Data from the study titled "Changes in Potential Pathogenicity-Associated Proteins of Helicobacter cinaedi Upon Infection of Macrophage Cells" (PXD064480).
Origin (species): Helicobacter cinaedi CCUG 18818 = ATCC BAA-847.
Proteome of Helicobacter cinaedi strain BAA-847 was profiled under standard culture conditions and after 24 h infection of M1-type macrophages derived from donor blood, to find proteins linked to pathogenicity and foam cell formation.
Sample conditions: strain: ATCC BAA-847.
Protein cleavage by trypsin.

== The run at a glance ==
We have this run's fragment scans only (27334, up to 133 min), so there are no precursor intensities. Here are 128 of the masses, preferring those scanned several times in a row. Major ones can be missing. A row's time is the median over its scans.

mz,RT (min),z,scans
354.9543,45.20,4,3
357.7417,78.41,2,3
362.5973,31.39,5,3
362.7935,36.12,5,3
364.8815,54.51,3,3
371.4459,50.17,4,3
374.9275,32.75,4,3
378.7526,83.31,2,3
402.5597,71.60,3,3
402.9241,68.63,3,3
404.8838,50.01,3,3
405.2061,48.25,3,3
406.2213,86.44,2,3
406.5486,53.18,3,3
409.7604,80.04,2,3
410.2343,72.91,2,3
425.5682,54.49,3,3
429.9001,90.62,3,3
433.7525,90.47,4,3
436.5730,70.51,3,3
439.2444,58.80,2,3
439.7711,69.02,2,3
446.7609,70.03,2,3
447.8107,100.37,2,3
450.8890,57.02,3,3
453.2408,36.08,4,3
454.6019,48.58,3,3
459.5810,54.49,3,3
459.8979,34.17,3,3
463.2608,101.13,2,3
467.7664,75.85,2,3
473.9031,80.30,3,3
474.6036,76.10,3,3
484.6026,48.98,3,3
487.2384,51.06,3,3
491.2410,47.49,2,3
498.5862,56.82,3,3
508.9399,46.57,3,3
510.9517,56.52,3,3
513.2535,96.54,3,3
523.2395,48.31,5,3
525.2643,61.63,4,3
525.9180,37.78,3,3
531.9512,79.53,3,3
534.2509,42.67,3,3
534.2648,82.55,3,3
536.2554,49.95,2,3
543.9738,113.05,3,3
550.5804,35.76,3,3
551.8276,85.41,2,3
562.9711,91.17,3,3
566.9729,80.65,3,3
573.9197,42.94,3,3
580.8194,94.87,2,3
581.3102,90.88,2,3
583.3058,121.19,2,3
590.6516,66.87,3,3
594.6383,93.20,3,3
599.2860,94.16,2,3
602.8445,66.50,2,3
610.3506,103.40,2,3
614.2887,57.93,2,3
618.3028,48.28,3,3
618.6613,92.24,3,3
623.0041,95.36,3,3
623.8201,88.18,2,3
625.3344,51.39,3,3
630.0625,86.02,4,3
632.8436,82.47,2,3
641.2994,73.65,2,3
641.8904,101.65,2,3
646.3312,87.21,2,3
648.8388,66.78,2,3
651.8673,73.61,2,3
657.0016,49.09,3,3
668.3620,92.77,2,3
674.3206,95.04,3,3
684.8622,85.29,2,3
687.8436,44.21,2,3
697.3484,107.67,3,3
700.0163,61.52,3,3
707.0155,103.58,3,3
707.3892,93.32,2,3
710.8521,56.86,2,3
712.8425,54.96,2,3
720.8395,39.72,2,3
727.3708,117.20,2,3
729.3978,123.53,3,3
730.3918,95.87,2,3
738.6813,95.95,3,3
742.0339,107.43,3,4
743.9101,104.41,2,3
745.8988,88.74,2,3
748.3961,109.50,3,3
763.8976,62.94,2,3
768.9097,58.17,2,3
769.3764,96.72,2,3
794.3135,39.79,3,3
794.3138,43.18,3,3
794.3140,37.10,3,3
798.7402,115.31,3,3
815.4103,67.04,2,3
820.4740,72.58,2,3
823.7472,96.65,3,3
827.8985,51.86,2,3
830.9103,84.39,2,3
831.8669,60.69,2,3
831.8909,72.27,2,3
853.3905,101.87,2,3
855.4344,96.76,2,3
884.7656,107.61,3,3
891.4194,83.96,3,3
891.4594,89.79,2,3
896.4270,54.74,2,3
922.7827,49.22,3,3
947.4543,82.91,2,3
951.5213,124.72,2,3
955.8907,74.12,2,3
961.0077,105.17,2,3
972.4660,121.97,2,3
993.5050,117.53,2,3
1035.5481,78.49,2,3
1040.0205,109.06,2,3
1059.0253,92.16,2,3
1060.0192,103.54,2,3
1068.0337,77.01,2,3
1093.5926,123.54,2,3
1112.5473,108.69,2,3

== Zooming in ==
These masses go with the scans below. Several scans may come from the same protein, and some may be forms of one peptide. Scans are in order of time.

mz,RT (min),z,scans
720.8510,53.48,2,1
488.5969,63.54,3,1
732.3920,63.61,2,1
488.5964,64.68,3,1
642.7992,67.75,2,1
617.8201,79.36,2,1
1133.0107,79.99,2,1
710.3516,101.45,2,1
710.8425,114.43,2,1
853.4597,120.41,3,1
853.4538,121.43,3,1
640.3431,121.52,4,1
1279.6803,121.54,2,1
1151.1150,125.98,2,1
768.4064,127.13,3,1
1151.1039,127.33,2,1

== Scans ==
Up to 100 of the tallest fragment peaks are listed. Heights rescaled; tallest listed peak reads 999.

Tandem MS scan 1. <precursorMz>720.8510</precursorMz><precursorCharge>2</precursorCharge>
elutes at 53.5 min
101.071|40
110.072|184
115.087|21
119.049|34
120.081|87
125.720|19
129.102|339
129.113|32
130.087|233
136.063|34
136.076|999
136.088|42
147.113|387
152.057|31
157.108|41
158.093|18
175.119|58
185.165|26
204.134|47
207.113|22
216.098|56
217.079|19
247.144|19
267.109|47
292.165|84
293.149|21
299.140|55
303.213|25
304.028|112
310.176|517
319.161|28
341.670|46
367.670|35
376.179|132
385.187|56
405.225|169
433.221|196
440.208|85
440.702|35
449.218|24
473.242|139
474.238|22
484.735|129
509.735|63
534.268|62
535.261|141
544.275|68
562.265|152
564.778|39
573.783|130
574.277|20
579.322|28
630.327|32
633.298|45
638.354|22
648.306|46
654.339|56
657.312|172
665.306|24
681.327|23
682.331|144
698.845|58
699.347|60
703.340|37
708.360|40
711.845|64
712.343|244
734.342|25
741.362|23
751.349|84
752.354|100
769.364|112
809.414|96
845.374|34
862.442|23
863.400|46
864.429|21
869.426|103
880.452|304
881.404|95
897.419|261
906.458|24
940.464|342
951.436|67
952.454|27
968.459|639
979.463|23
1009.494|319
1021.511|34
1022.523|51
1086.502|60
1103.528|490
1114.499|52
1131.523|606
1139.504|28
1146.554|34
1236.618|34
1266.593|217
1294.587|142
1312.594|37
Candidates, best first:
1. RTYNFSQAYYK, 99%
Ions assigned: [(101.071, "immonium Q"), (120.081, "immonium F"), (129.102, "y1-H2O+"), (129.113, "a1+"), (130.087, "y1-NH3+"), (136.076, "immonium Y"), (147.113, "y1+"), (216.098, "internal SQ"), (292.165, "y2-H2O+"), (293.149, "y2-NH3+"), (310.176, "y2+"), (341.670, "b5++"), (376.179, "b6-H2O++"), (385.187, "b6++"), (440.208, "b7-H2O++"), (440.702, "b7-NH3++"), (449.218, "b7++"), (473.242, "y3+"), (484.735, "b8++"), (535.261, "b4+"), (544.275, "y4+"), (654.339, "a5+"), (665.306, "b5-NH3+"), (682.331, "b5+"), (711.845, "p-H2O++"), (712.343, "p-NH3++"), (741.362, "y6-H2O+"), (751.349, "b6-H2O+"), (769.364, "b6+"), (869.426, "a7+"), (897.419, "b7+"), (940.464, "a8+"), (951.436, "b8-NH3+"), (968.459, "b8+"), (1103.528, "a9+"), (1114.499, "b9-NH3+"), (1131.523, "b9+"), (1266.593, "y10-H2O+"), (1294.587, "b10+")]

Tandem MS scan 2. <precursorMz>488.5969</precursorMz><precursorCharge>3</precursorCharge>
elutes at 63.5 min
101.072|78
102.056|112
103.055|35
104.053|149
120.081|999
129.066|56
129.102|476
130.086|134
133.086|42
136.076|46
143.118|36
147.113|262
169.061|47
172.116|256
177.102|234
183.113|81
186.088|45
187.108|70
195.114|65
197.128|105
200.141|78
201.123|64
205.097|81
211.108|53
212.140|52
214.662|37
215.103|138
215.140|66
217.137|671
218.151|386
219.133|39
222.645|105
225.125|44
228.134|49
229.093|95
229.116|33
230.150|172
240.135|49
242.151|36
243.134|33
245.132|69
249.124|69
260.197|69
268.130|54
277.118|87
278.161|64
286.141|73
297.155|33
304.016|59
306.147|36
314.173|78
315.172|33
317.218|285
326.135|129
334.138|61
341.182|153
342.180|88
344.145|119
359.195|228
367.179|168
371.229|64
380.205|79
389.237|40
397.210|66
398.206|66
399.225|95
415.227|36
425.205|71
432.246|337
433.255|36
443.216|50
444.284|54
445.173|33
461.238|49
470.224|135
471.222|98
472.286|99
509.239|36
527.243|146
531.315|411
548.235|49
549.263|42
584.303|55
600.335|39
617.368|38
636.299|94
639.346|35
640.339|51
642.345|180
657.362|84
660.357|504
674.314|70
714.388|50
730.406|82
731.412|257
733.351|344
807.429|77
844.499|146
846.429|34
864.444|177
Candidates, best first:
1. TKEIQGFEVDVAK, 99%
Ions assigned: [(101.072, "immonium Q"), (102.056, "immonium E"), (120.081, "immonium F"), (129.102, "y1-H2O+"), (130.086, "y1-NH3+"), (147.113, "y1+"), (200.141, "y2-H2O+"), (201.123, "y2-NH3+"), (212.140, "b2-H2O+"), (218.151, "y2+"), (230.150, "b2+"), (286.141, "internal DVA"), (314.173, "internal VDV"), (317.218, "y3+"), (326.135, "internal EVD-H2O"), (334.138, "internal GFE"), (341.182, "b3-H2O+"), (344.145, "internal EVD"), (359.195, "b3+"), (371.229, "internal KEI"), (432.246, "y4+"), (443.216, "internal EVDV"), (444.284, "a4+"), (472.286, "b4+"), (531.315, "y5+"), (600.335, "b5+"), (639.346, "b6-H2O+"), (640.339, "b6-NH3+"), (642.345, "y6-H2O+"), (657.362, "b6+"), (660.357, "y6+"), (807.429, "y7+"), (846.429, "y8-H2O+"), (864.444, "y8+")]

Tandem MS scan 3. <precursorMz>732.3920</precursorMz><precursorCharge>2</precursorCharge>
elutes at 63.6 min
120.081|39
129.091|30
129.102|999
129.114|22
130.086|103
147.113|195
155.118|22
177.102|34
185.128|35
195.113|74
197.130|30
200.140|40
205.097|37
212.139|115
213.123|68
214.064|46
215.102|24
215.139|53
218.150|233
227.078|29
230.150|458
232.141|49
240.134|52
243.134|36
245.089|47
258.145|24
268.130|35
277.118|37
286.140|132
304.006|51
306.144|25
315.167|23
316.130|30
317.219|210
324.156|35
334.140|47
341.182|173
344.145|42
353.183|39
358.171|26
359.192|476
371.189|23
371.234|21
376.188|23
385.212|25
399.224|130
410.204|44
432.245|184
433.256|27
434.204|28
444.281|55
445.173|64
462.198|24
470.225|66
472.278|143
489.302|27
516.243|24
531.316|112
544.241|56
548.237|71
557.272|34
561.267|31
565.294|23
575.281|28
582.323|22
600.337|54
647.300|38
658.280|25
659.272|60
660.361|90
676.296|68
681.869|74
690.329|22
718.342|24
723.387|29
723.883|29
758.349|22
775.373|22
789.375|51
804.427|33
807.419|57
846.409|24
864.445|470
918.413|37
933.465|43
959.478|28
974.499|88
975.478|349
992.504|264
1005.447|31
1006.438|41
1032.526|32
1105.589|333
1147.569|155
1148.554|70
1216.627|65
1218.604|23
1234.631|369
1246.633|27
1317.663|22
The same neutral mass as scan 2, in a different charge state and at about the same time. Shared peaks include that scan's y1+, y2+, y3+, y4+, y5+, y6+, y7+ and y8+.
Candidates, best first:
1. TKEIQGFEVDVAK, 99%
Ions assigned: [(120.081, "immonium F"), (129.102, "y1-H2O+"), (130.086, "y1-NH3+"), (147.113, "y1+"), (177.102, "internal GF-CO"), (200.140, "y2-H2O+"), (205.097, "internal GF"), (212.139, "b2-H2O+"), (213.123, "b2-NH3+"), (215.102, "internal VD"), (215.139, "internal EI-CO"), (218.150, "y2+"), (230.150, "b2+"), (240.134, "internal KE-H2O"), (243.134, "internal EI"), (258.145, "internal KE"), (277.118, "internal FE"), (286.140, "internal DVA"), (316.130, "internal GFE-H2O"), (317.219, "y3+"), (334.140, "internal GFE"), (341.182, "b3-H2O+"), (344.145, "internal EVD"), (359.192, "b3+"), (376.188, "internal FEV"), (432.245, "y4+"), (444.281, "a4+"), (462.198, "internal QGFE"), (472.278, "b4+"), (531.316, "y5+"), (582.323, "b5-H2O+"), (600.337, "b5+"), (660.361, "y6+"), (681.869, "y12++"), (723.387, "p-H2O++"), (723.883, "p-NH3++"), (804.427, "b7+"), (807.419, "y7+"), (864.445, "y8+"), (933.465, "b8+"), (974.499, "y9-H2O+"), (975.478, "y9-NH3+"), (992.504, "y9+"), (1032.526, "b9+"), (1105.589, "y10+"), (1147.569, "b10+"), (1216.627, "y11-H2O+"), (1234.631, "y11+"), (1246.633, "b11+"), (1317.663, "b12+")]

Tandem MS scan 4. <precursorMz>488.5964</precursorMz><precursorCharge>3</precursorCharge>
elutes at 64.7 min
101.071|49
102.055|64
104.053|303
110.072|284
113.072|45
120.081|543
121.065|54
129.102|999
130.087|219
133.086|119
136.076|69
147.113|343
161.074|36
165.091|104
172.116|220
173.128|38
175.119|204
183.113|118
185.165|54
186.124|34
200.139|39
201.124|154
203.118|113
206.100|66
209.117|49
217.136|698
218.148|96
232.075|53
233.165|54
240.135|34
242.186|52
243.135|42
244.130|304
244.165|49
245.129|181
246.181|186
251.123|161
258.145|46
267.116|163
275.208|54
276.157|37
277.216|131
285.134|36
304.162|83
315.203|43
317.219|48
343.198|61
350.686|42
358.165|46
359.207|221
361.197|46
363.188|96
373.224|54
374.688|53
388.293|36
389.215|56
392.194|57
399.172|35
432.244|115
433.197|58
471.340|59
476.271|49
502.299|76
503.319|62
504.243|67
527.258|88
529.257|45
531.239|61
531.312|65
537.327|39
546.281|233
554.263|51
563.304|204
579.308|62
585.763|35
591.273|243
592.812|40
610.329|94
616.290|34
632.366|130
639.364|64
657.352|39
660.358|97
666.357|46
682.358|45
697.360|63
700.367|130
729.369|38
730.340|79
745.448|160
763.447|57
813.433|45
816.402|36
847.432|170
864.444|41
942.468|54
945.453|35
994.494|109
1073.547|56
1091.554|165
The same precursor as scan 2. Shared peaks include that scan's b6+, y1+, y2+, y3+, y4+, y5+, y6+ and y8+.
Candidates, best first:
1. TKEIQGFEVDVAK, 99%
Ions assigned: [(101.071, "immonium Q"), (102.055, "immonium E"), (120.081, "immonium F"), (129.102, "y1-H2O+"), (130.087, "y1-NH3+"), (147.113, "y1+"), (200.139, "y2-H2O+"), (201.124, "y2-NH3+"), (218.148, "y2+"), (317.219, "y3+"), (432.244, "y4+"), (531.312, "y5+"), (657.352, "b6+"), (660.358, "y6+"), (847.432, "y8-NH3+"), (864.444, "y8+")]

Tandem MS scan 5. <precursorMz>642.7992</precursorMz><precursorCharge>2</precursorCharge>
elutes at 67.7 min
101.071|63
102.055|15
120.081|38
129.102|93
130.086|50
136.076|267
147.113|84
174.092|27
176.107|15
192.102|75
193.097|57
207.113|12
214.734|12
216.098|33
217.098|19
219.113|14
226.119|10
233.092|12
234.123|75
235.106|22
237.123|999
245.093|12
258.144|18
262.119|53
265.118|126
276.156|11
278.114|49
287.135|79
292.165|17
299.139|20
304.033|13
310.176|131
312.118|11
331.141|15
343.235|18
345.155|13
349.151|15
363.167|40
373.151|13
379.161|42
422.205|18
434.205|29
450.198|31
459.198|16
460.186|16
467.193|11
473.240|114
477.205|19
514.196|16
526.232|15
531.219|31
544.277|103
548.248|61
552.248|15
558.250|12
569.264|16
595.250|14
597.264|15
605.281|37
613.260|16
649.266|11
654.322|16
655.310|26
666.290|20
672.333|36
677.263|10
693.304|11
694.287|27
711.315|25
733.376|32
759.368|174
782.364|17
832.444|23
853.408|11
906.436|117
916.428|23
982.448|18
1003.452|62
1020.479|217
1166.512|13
Relative to scan 1, the neutral mass is about 156.10 Da lighter. Recurring here: that scan's y1+, y2+, y3+ and y4+. Shifted by that mass: scan 1's b4+ to 379.161 (b3+ here), b5+ to 526.232 (b4+ here), b6+ to 613.260 (b5+ here).
Candidates, best first:
1. TYNFSQAYYK, 99%
Ions assigned: [(101.071, "immonium Q"), (120.081, "immonium F"), (129.102, "y1-H2O+"), (130.086, "y1-NH3+"), (136.076, "immonium Y"), (147.113, "y1+"), (207.113, "internal FS-CO"), (216.098, "internal SQ"), (217.098, "internal FS-H2O"), (234.123, "internal NF-CO"), (235.106, "internal FS"), (237.123, "a2+"), (262.119, "internal NF"), (265.118, "b2+"), (278.114, "internal YN"), (287.135, "internal SQA"), (292.165, "y2-H2O+"), (310.176, "y2+"), (331.141, "internal NFS-H2O"), (345.155, "internal FSQ-H2O"), (349.151, "internal NFS"), (363.167, "internal FSQ"), (379.161, "b3+"), (434.205, "internal FSQA"), (450.198, "internal SQAY"), (473.240, "y3+"), (526.232, "b4+"), (544.277, "y4+"), (595.250, "b5-H2O+"), (613.260, "b5+"), (655.310, "y5-NH3+"), (672.333, "y5+"), (759.368, "y6+"), (906.436, "y7+"), (1003.452, "y8-NH3+"), (1020.479, "y8+"), (1166.512, "y9-NH3+")]

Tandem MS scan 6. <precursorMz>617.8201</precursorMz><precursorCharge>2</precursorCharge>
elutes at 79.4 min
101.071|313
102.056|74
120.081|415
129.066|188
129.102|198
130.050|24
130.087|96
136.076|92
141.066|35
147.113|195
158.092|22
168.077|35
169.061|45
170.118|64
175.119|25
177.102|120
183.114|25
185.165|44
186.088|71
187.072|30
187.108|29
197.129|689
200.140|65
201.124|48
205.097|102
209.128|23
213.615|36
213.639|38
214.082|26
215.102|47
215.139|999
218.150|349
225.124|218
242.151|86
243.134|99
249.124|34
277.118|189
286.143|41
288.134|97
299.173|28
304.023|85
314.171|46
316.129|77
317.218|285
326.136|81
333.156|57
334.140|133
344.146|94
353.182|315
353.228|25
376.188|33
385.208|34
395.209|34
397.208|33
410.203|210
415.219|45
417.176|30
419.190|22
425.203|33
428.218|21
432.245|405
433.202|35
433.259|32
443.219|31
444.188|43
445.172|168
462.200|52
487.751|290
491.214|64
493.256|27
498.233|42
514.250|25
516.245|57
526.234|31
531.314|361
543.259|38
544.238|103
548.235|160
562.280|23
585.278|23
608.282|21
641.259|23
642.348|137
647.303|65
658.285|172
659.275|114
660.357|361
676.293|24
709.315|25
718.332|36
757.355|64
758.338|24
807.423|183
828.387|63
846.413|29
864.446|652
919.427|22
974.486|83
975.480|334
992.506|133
Compared with scan 4, the neutral mass is about 229.14 Da lighter. The peaks in common include that scan's y1+, y2+, y3+, y4+, y5+, y6+ and y8+. Shifted by that mass: that scan's b6+ to 428.218 (b4+ here).
Candidates, best first:
1. EIQGFEVDVAK, 99%
Ions assigned: [(101.071, "immonium Q"), (102.056, "a1+"), (120.081, "immonium F"), (129.102, "y1-H2O+"), (130.087, "y1-NH3+"), (147.113, "y1+"), (158.092, "internal QG-CO"), (177.102, "internal GF-CO"), (186.088, "internal QG"), (187.108, "internal VD-CO"), (200.140, "y2-H2O+"), (201.124, "y2-NH3+"), (205.097, "internal GF"), (215.102, "internal VD"), (215.139, "a2+"), (218.150, "y2+"), (225.124, "b2-H2O+"), (242.151, "internal IQ"), (243.134, "b2+"), (249.124, "internal FE-CO"), (277.118, "internal FE"), (299.173, "internal IQG"), (314.171, "internal VDV"), (316.129, "internal GFE-H2O"), (317.218, "y3+"), (326.136, "internal EVD-H2O"), (333.156, "internal QGF"), (334.140, "internal GFE"), (344.146, "internal EVD"), (353.182, "b3-H2O+"), (376.188, "internal FEV"), (385.208, "internal VDVA"), (395.209, "y7-H2O++"), (410.203, "b4-H2O+"), (415.219, "y4-NH3+"), (428.218, "b4+"), (432.245, "y4+"), (462.200, "internal QGFE"), (487.751, "y9-H2O++"), (491.214, "internal FEVD"), (531.314, "y5+"), (642.348, "y6-H2O+"), (660.357, "y6+"), (807.423, "y7+"), (864.446, "y8+"), (974.486, "y9-H2O+"), (975.480, "y9-NH3+"), (992.506, "y9+")]

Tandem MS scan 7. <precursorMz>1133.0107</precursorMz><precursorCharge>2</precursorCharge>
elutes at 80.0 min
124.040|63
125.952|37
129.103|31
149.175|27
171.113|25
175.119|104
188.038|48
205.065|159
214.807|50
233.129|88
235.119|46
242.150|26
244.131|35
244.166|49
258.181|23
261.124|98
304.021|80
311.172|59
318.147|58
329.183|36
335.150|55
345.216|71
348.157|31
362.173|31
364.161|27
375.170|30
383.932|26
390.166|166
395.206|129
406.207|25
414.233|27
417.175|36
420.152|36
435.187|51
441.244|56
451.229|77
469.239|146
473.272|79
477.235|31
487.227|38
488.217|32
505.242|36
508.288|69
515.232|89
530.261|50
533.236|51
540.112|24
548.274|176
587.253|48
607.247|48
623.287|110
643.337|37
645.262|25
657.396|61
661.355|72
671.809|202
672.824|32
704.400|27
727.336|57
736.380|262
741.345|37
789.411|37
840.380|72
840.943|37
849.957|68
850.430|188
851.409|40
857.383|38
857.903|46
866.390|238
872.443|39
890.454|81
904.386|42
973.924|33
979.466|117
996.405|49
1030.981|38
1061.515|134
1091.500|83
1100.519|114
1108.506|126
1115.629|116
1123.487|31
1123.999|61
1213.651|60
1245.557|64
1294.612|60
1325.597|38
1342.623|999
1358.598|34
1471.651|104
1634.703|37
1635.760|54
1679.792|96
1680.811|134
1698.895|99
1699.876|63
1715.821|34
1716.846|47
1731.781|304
Candidates, best first: unknown

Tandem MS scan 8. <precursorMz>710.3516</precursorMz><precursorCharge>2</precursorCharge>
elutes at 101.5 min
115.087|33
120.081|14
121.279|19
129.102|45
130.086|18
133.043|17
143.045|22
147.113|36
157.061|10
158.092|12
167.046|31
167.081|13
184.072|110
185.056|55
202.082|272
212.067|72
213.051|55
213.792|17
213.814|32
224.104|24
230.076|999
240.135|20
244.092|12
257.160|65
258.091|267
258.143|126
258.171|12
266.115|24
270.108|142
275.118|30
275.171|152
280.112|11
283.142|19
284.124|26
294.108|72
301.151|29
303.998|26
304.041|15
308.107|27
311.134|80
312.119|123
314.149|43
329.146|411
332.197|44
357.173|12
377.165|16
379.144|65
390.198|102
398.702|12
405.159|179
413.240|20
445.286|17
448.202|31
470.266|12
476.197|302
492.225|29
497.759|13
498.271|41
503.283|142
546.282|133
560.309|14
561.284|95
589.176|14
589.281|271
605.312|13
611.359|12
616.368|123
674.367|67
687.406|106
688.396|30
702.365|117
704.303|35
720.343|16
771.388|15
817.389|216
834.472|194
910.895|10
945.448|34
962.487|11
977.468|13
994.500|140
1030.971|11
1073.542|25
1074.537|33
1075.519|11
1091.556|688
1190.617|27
Candidates, best first:
1. NDVPC[+57.0215]FALLDQK, 99%
Ions assigned: [(120.081, "immonium F"), (129.102, "y1-H2O+"), (130.086, "y1-NH3+"), (133.043, "immonium C(cam)"), (147.113, "y1+"), (202.082, "a2+"), (212.067, "b2-H2O+"), (213.051, "b2-NH3+"), (230.076, "b2+"), (244.092, "internal DQ"), (257.160, "y2-H2O+"), (258.091, "internal PC[+57.0215]"), (258.143, "y2-NH3+"), (275.171, "y2+"), (280.112, "internal C[+57.0215]F-CO"), (301.151, "a3+"), (308.107, "internal C[+57.0215]F"), (311.134, "b3-H2O+"), (312.119, "b3-NH3+"), (329.146, "b3+"), (332.197, "internal FAL"), (379.144, "internal C[+57.0215]FA"), (390.198, "y3+"), (405.159, "internal PC[+57.0215]F"), (413.240, "internal ALLD"), (476.197, "internal PC[+57.0215]FA"), (492.225, "internal C[+57.0215]FAL"), (497.759, "y8++"), (503.283, "y4+"), (546.282, "y9++"), (589.281, "internal PC[+57.0215]FAL"), (616.368, "y5+"), (687.406, "y6+"), (702.365, "internal PC[+57.0215]FALL"), (834.472, "y7+"), (977.468, "y8-NH3+"), (994.500, "y8+"), (1073.542, "y9-H2O+"), (1074.537, "y9-NH3+"), (1091.556, "y9+"), (1190.617, "y10+")]

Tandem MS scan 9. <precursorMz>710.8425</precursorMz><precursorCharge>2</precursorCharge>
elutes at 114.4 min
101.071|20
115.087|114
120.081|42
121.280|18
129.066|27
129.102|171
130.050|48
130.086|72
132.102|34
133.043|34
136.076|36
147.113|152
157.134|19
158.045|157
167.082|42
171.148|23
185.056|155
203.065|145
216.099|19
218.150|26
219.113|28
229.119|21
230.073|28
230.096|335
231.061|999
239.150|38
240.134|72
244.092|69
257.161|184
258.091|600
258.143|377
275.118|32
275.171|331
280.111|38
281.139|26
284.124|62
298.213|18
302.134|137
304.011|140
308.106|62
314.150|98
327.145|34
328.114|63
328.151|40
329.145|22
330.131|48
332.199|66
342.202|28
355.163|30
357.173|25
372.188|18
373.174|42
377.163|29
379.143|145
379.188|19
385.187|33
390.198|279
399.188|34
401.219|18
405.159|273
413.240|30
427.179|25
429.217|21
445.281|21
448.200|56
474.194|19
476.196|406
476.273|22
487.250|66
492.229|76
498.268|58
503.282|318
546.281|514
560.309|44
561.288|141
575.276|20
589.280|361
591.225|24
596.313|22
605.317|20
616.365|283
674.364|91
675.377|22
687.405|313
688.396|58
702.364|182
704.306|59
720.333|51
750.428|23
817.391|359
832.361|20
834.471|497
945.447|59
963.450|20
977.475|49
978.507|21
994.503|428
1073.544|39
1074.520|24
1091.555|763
Against scan 8, this peptide measures about 0.98 Da heavier. Recurring here: scan 8's y3+, y4+, y5+, y6+, y7+, y8+, y9+ and y9++. Moved by the same mass: scan 8's b2+ to 231.061, b3+ to 330.131.
Candidates, best first:
1. N[+0.9840]DVPC[+57.0215]FALLDQK, 98%
Ions assigned: [(101.071, "immonium Q"), (120.081, "immonium F"), (129.102, "y1-H2O+"), (130.086, "y1-NH3+"), (133.043, "immonium C(cam)"), (147.113, "y1+"), (203.065, "a2+"), (216.099, "internal DQ-CO"), (219.113, "internal FA"), (229.119, "internal LD"), (230.096, "internal PC[+57.0215]-CO"), (231.061, "b2+"), (244.092, "internal DQ"), (257.161, "y2-H2O+"), (258.091, "internal PC[+57.0215]"), (258.143, "y2-NH3+"), (275.171, "y2+"), (280.111, "internal C[+57.0215]F-CO"), (298.213, "internal ALL"), (302.134, "a3+"), (308.106, "internal C[+57.0215]F"), (330.131, "b3+"), (332.199, "internal FAL"), (342.202, "internal LLD"), (372.188, "y3-H2O+"), (373.174, "y3-NH3+"), (379.143, "internal C[+57.0215]FA"), (390.198, "y3+"), (399.188, "a4+"), (405.159, "internal PC[+57.0215]F"), (413.240, "internal ALLD"), (427.179, "b4+"), (445.281, "internal FALL"), (476.196, "internal PC[+57.0215]FA"), (492.229, "internal C[+57.0215]FAL"), (503.282, "y4+"), (546.281, "y9++"), (589.280, "internal PC[+57.0215]FAL"), (616.365, "y5+"), (687.405, "y6+"), (702.364, "internal PC[+57.0215]FALL"), (834.471, "y7+"), (977.475, "y8-NH3+"), (994.503, "y8+"), (1073.544, "y9-H2O+"), (1074.520, "y9-NH3+"), (1091.555, "y9+")]

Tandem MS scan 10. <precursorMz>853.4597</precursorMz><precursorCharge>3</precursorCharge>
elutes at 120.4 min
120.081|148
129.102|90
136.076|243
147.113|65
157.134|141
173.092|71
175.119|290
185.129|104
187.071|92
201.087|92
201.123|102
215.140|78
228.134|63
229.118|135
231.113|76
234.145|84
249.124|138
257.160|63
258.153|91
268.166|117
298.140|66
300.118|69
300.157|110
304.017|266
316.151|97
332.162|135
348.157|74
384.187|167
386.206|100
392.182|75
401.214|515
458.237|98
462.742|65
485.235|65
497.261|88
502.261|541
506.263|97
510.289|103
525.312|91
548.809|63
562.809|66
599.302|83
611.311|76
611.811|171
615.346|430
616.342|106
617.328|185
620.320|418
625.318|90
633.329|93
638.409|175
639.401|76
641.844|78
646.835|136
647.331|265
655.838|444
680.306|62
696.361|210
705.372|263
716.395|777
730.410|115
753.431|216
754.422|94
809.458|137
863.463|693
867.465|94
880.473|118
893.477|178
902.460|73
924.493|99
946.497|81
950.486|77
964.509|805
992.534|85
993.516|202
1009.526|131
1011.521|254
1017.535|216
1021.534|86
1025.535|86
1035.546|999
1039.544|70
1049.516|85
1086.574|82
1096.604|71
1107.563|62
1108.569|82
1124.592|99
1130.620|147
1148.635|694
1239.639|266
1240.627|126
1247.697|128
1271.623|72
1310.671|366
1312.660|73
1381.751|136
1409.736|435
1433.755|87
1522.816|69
Candidates, best first:
1. TRGPLLDNGSIDAVIATFTITPER as its M+1 isotope, 99%
Ions assigned: [(120.081, "immonium F"), (157.134, "internal IA-CO"), (173.092, "internal AT"), (175.119, "y1+"), (185.129, "internal IA"), (187.071, "internal DA"), (201.123, "internal SI"), (215.140, "internal TI"), (229.118, "internal LD"), (231.113, "internal TF-H2O"), (249.124, "internal TF"), (258.153, "b2+"), (268.166, "internal GPL"), (298.140, "internal SID-H2O"), (300.157, "internal IDA"), (316.151, "internal SID"), (384.187, "y3-NH3+"), (401.214, "y3+"), (462.742, "b9++"), (485.235, "y4-NH3+"), (497.261, "b10-H2O++"), (502.261, "y4+"), (506.263, "b10++"), (525.312, "b5+"), (562.809, "b11++"), (611.311, "b12-H2O++"), (611.811, "b12-NH3++"), (615.346, "y5+"), (620.320, "b12++"), (646.835, "b13-H2O++"), (647.331, "b13-NH3++"), (655.838, "b13++"), (696.361, "b14-H2O++"), (705.372, "b14++"), (716.395, "y6+"), (753.431, "b7+"), (863.463, "y7+"), (867.465, "b8+"), (924.493, "b9+"), (946.497, "y8-H2O+"), (964.509, "y8+"), (993.516, "b10-H2O+"), (1011.521, "b10+"), (1017.535, "y9-H2O+"), (1035.546, "y9+"), (1096.604, "a11+"), (1107.563, "b11-NH3+"), (1108.569, "b11-NH3+ isotope"), (1124.592, "b11+"), (1130.620, "y10-H2O+"), (1148.635, "y10+"), (1239.639, "b12+"), (1247.697, "y11+"), (1310.671, "b13+"), (1381.751, "a14+"), (1409.736, "b14+"), (1433.755, "y13+"), (1522.816, "b15+")]

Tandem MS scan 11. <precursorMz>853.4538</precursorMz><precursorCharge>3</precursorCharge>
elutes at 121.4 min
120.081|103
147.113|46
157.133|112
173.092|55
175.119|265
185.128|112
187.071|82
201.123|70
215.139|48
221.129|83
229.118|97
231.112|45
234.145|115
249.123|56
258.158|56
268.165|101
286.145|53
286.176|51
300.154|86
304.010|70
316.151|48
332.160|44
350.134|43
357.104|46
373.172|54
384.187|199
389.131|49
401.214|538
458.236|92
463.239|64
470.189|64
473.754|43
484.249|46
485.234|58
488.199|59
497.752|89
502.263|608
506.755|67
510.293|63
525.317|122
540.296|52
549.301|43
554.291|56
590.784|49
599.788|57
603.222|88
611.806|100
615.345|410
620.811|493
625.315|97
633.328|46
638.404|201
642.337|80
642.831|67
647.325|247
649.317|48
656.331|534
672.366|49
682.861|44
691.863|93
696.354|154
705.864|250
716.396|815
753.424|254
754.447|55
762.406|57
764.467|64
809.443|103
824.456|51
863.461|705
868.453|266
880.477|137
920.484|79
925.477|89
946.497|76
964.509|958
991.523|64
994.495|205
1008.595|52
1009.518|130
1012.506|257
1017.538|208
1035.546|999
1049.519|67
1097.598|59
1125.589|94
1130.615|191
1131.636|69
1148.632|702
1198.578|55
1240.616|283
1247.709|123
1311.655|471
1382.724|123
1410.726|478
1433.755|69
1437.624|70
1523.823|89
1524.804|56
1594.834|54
Candidates, best first:
1. TRGPLLDN[+0.9840]GSIDAVIATFTITPER, 99%
Ions assigned: [(120.081, "immonium F"), (157.133, "internal IA-CO"), (173.092, "internal AT"), (175.119, "y1+"), (185.128, "internal IA"), (187.071, "internal DA"), (201.123, "internal SI"), (215.139, "internal TI"), (221.129, "internal TF-CO"), (229.118, "internal LD"), (231.112, "internal TF-H2O"), (249.123, "internal TF"), (258.158, "b2+"), (268.165, "internal GPL"), (286.176, "internal IAT"), (300.154, "internal IDA"), (316.151, "internal SID"), (373.172, "internal N[+0.9840]GSI"), (384.187, "y3-NH3+"), (401.214, "y3+"), (463.239, "b9++"), (473.754, "y8-H2O++"), (484.249, "y4-H2O+"), (485.234, "y4-NH3+"), (497.752, "b10-H2O++"), (502.263, "y4+"), (506.755, "b10++"), (525.317, "b5+"), (554.291, "b11-H2O++"), (611.806, "b12-H2O++"), (615.345, "y5+"), (620.811, "b12++"), (638.404, "b6+"), (647.325, "b13-H2O++"), (656.331, "b13++"), (705.864, "b14++"), (716.396, "y6+"), (753.424, "b7+"), (762.406, "b15++"), (863.461, "y7+"), (868.453, "b8+"), (925.477, "b9+"), (946.497, "y8-H2O+"), (964.509, "y8+"), (994.495, "b10-H2O+"), (1012.506, "b10+"), (1035.546, "y9+"), (1097.598, "a11+"), (1125.589, "b11+"), (1130.615, "y10-H2O+"), (1148.632, "y10+"), (1240.616, "b12+"), (1247.709, "y11+"), (1311.655, "b13+"), (1382.724, "a14+"), (1410.726, "b14+"), (1433.755, "y13+"), (1594.834, "b16+")]

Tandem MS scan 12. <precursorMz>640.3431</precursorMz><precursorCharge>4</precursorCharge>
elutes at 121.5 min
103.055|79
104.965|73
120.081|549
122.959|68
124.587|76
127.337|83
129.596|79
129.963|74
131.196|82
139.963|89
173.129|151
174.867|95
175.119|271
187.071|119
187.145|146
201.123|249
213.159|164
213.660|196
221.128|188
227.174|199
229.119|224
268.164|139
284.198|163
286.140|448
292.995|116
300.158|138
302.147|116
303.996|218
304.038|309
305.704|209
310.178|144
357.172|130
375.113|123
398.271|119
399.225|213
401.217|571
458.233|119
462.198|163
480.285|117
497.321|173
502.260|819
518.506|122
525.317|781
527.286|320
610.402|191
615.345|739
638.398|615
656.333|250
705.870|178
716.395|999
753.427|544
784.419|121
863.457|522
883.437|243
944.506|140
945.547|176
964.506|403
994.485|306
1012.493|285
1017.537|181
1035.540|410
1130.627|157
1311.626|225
Same neutral mass as scan 11, at another charge and at about the same time. Recurring here: scan 11's y1+, y3+, y4+, y5+, y6+, y7+, y8+ and y9+.
Candidates, best first:
1. TRGPLLDN[+0.9840]GSIDAVIATFTITPER, 90%
Ions assigned: [(120.081, "immonium F"), (173.129, "internal SI-CO"), (175.119, "y1+"), (187.071, "internal DA"), (201.123, "internal SI"), (213.159, "internal VI"), (227.174, "internal LL"), (229.119, "internal LD"), (268.164, "internal GPL"), (284.198, "internal AVI"), (286.140, "internal DAV"), (300.158, "internal IDA"), (375.113, "internal DN[+0.9840]GS"), (399.225, "internal IDAV"), (401.217, "y3+"), (497.321, "a5+"), (502.260, "y4+"), (525.317, "b5+"), (610.402, "a6+"), (615.345, "y5+"), (638.398, "b6+"), (656.333, "b13++"), (705.870, "b14++"), (716.395, "y6+"), (753.427, "b7+"), (863.457, "y7+"), (964.506, "y8+"), (994.485, "b10-H2O+"), (1012.493, "b10+"), (1017.537, "y19++"), (1035.540, "y9+"), (1130.627, "y10-H2O+")]

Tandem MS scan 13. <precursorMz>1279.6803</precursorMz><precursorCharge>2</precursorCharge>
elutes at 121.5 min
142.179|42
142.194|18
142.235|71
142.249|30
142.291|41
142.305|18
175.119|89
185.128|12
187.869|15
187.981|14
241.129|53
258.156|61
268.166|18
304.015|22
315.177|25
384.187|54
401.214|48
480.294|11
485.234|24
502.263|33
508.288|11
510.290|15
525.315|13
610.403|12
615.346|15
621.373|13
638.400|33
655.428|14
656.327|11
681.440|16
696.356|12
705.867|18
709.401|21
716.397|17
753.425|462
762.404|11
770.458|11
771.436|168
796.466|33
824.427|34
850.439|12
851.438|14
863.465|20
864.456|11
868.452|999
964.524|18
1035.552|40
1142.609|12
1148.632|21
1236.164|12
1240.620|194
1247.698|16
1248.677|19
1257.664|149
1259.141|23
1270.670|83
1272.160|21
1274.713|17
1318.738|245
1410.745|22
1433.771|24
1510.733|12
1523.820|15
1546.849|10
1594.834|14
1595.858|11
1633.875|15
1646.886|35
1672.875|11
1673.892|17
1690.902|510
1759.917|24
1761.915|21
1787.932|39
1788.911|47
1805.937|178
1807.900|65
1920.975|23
Same neutral mass as scan 12, at another charge and at about the same time. The peaks in common include scan 12's y1+, y3+, y4+, y5+, y6+, y7+, y8+ and y9+.
Candidates, best first:
1. TRGPLLDN[+0.9840]GSIDAVIATFTITPER, 99%
Ions assigned: [(175.119, "y1+"), (185.128, "internal IA"), (241.129, "b2-NH3+"), (258.156, "b2+"), (268.166, "internal GPL"), (315.177, "b3+"), (384.187, "y3-NH3+"), (401.214, "y3+"), (485.234, "y4-NH3+"), (502.263, "y4+"), (508.288, "b5-NH3+"), (525.315, "b5+"), (610.403, "a6+"), (615.346, "y5+"), (621.373, "b6-NH3+"), (638.400, "b6+"), (656.327, "b13++"), (705.867, "b14++"), (716.397, "y6+"), (753.425, "b7+"), (762.404, "b15++"), (850.439, "b8-H2O+"), (851.438, "b8-NH3+"), (863.465, "y7+"), (868.452, "b8+"), (964.524, "y8+"), (1035.552, "y9+"), (1148.632, "y10+"), (1240.620, "b12+"), (1247.698, "y11+"), (1270.670, "p-H2O++"), (1318.738, "y12+"), (1433.771, "y13+"), (1523.820, "b15+"), (1546.849, "y14+"), (1594.834, "b16+"), (1633.875, "y15+"), (1672.875, "y16-H2O+"), (1673.892, "y16-NH3+"), (1690.902, "y16+"), (1787.932, "y17-H2O+"), (1788.911, "y17-NH3+"), (1805.937, "y17+"), (1920.975, "y18+")]

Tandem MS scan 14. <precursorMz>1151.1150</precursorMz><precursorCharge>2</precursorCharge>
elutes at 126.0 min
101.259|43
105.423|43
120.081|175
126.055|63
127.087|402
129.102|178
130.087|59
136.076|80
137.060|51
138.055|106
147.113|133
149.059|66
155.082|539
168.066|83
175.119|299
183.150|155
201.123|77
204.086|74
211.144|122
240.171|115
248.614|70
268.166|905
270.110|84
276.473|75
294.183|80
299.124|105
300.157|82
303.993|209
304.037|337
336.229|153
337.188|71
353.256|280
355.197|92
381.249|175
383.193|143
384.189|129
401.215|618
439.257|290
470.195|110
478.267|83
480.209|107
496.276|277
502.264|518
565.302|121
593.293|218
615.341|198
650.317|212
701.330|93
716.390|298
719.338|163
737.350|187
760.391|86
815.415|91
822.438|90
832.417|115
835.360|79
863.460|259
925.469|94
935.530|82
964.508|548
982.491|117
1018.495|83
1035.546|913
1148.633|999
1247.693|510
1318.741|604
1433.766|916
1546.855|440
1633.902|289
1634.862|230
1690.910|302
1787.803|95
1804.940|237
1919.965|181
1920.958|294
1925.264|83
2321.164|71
Candidates, best first:
1. GPLLDNGSIDAVIATFTITPER as its M+1 isotope, 99%
Ions assigned: [(120.081, "immonium F"), (127.087, "a2+"), (155.082, "b2+"), (175.119, "y1+"), (183.150, "internal PL-CO"), (201.123, "internal SI"), (211.144, "internal PL"), (240.171, "a3+"), (268.166, "b3+"), (300.157, "internal IDA"), (353.256, "a4+"), (381.249, "b4+"), (384.189, "y3-NH3+"), (401.215, "y3+"), (439.257, "internal PLLD"), (478.267, "b5-H2O+"), (496.276, "b5+"), (502.264, "y4+"), (593.293, "b6-NH3+"), (615.341, "y5+"), (650.317, "b7-NH3+"), (716.390, "y6+"), (737.350, "b8-NH3+"), (863.460, "y7+"), (964.508, "y8+"), (982.491, "b10+"), (1035.546, "y9+"), (1148.633, "y10+"), (1247.693, "y11+"), (1318.741, "y12+"), (1433.766, "y13+"), (1546.855, "y14+"), (1633.902, "y15+"), (1690.910, "y16+"), (1804.940, "y17+"), (1919.965, "y18+"), (1920.958, "y18+ isotope")]

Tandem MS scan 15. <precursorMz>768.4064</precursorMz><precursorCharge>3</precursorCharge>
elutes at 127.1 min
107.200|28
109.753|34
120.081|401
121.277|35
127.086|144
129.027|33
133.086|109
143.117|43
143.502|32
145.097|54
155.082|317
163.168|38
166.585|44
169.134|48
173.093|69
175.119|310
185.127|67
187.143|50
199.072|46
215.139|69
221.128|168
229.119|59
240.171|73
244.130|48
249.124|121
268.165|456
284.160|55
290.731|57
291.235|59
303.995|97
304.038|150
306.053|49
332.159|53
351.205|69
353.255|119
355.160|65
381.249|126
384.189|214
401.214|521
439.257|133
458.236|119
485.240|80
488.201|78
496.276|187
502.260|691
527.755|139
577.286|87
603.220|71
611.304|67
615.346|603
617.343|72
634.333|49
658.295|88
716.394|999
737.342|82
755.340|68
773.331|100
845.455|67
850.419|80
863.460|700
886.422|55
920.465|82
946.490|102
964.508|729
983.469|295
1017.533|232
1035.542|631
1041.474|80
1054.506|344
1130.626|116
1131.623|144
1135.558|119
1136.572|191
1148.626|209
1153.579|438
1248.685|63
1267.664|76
Candidates, best first:
1. GPLLDN[+0.9840]GSIDAVIATFTITPER as its M+2 isotope, 90%
Ions assigned: [(120.081, "immonium F"), (127.086, "a2+"), (145.097, "internal AT-CO"), (155.082, "b2+"), (173.093, "internal AT"), (175.119, "y1+"), (185.127, "internal IA"), (187.143, "internal TI-CO"), (215.139, "internal TI"), (221.128, "internal TF-CO"), (229.119, "internal LD"), (240.171, "a3+"), (249.124, "internal TF"), (268.165, "b3+"), (353.255, "a4+"), (381.249, "b4+"), (384.189, "y3-NH3+"), (401.214, "y3+"), (439.257, "internal PLLD"), (485.240, "y4-NH3+"), (496.276, "b5+"), (502.260, "y4+"), (611.304, "b6+"), (615.346, "y5+"), (716.394, "y6+"), (737.342, "b8-H2O+"), (845.455, "y7-H2O+"), (863.460, "y7+"), (946.490, "y8-H2O+"), (964.508, "y8+"), (983.469, "b10+"), (1017.533, "y19++"), (1035.542, "y9+"), (1054.506, "b11+"), (1130.626, "y10-H2O+"), (1131.623, "y10-H2O+ isotope"), (1135.558, "b12-H2O+"), (1148.626, "y10+"), (1153.579, "b12+")]

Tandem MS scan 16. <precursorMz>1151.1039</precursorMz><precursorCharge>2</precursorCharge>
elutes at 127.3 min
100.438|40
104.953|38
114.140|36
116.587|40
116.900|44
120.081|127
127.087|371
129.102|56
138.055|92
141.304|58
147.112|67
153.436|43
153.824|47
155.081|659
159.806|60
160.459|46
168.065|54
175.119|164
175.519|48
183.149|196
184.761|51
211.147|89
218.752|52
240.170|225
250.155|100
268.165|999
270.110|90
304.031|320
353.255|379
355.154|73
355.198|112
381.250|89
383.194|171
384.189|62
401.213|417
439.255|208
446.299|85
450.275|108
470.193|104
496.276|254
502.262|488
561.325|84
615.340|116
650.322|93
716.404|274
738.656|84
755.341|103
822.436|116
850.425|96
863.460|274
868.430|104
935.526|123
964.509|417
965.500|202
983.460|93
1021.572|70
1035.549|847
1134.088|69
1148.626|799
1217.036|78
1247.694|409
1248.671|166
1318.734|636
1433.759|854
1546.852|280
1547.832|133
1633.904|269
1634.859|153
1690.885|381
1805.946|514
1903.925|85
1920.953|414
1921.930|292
Compared with scan 11, the neutral mass is about 257.15 Da lighter. The peaks in common include scan 11's y5+, y6+, y7+, y8+, y9+, y10+, y11+ and y13+. Moved by the same mass: scan 11's b5+ to 268.165 (b3+ here), b6+ to 381.250 (b4+ here), b7+ to 496.276 (b5+ here), b11+ to 868.430 (b9+ here), b12+ to 983.460 (b10+ here).
Candidates, best first:
1. GPLLDN[+0.9840]GSIDAVIATFTITPER, 95%
Ions assigned: [(120.081, "immonium F"), (127.087, "a2+"), (155.081, "b2+"), (175.119, "y1+"), (240.170, "a3+"), (250.155, "b3-H2O+"), (268.165, "b3+"), (353.255, "a4+"), (381.250, "b4+"), (384.189, "y3-NH3+"), (401.213, "y3+"), (439.255, "internal PLLD"), (496.276, "b5+"), (502.262, "y4+"), (615.340, "y5+"), (650.322, "b7-H2O+"), (716.404, "y6+"), (850.425, "b9-H2O+"), (863.460, "y7+"), (868.430, "b9+"), (964.509, "y8+"), (983.460, "b10+"), (1035.549, "y9+"), (1148.626, "y10+"), (1247.694, "y11+"), (1318.734, "y12+"), (1433.759, "y13+"), (1546.852, "y14+"), (1690.885, "y16+"), (1805.946, "y17+"), (1903.925, "y18-NH3+"), (1920.953, "y18+")]

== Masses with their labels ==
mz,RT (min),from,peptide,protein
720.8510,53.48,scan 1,RTYNFSQAYYK,Amino acid ABC transporter (A0AAI8QGW9)
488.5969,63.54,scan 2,TKEIQGFEVDVAK,Amino acid ABC transporter (A0AAI8QGW9)
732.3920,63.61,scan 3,TKEIQGFEVDVAK,Amino acid ABC transporter (A0AAI8QGW9)
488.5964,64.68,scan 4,TKEIQGFEVDVAK,Amino acid ABC transporter (A0AAI8QGW9)
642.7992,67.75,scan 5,TYNFSQAYYK,Amino acid ABC transporter (A0AAI8QGW9)
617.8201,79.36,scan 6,EIQGFEVDVAK,Amino acid ABC transporter (A0AAI8QGW9)
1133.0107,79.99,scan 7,unknown,-
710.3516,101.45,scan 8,NDVPC[+57.0215]FALLDQK,Amino acid ABC transporter (A0AAI8QGW9)
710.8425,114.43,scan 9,N[+0.9840]DVPC[+57.0215]FALLDQK,Amino acid ABC transporter (A0AAI8QGW9)
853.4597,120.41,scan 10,TRGPLLDNGSIDAVIATFTITPER as its M+1 isotope,Amino acid ABC transporter (A0AAI8QGW9)
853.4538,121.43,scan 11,TRGPLLDN[+0.9840]GSIDAVIATFTITPER,Amino acid ABC transporter (A0AAI8QGW9)
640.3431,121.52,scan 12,TRGPLLDN[+0.9840]GSIDAVIATFTITPER,Amino acid ABC transporter (A0AAI8QGW9)
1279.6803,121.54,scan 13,TRGPLLDN[+0.9840]GSIDAVIATFTITPER,Amino acid ABC transporter (A0AAI8QGW9)
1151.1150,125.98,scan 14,GPLLDNGSIDAVIATFTITPER as its M+1 isotope,Amino acid ABC transporter (A0AAI8QGW9)
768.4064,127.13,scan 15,GPLLDN[+0.9840]GSIDAVIATFTITPER as its M+2 isotope,Amino acid ABC transporter (A0AAI8QGW9)
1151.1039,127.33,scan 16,GPLLDN[+0.9840]GSIDAVIATFTITPER,Amino acid ABC transporter (A0AAI8QGW9)

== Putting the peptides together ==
- Scans 1, 2, 3, 4, 5, 6, 8, 9, 10, 11, 12, 13, 14, 15 and 16: 7 peptides of Amino acid ABC transporter (HCBAA847_0936, A0AAI8QGW9). These scans cover residues 45-69, 91-114 and 116-126 of its 258 residues.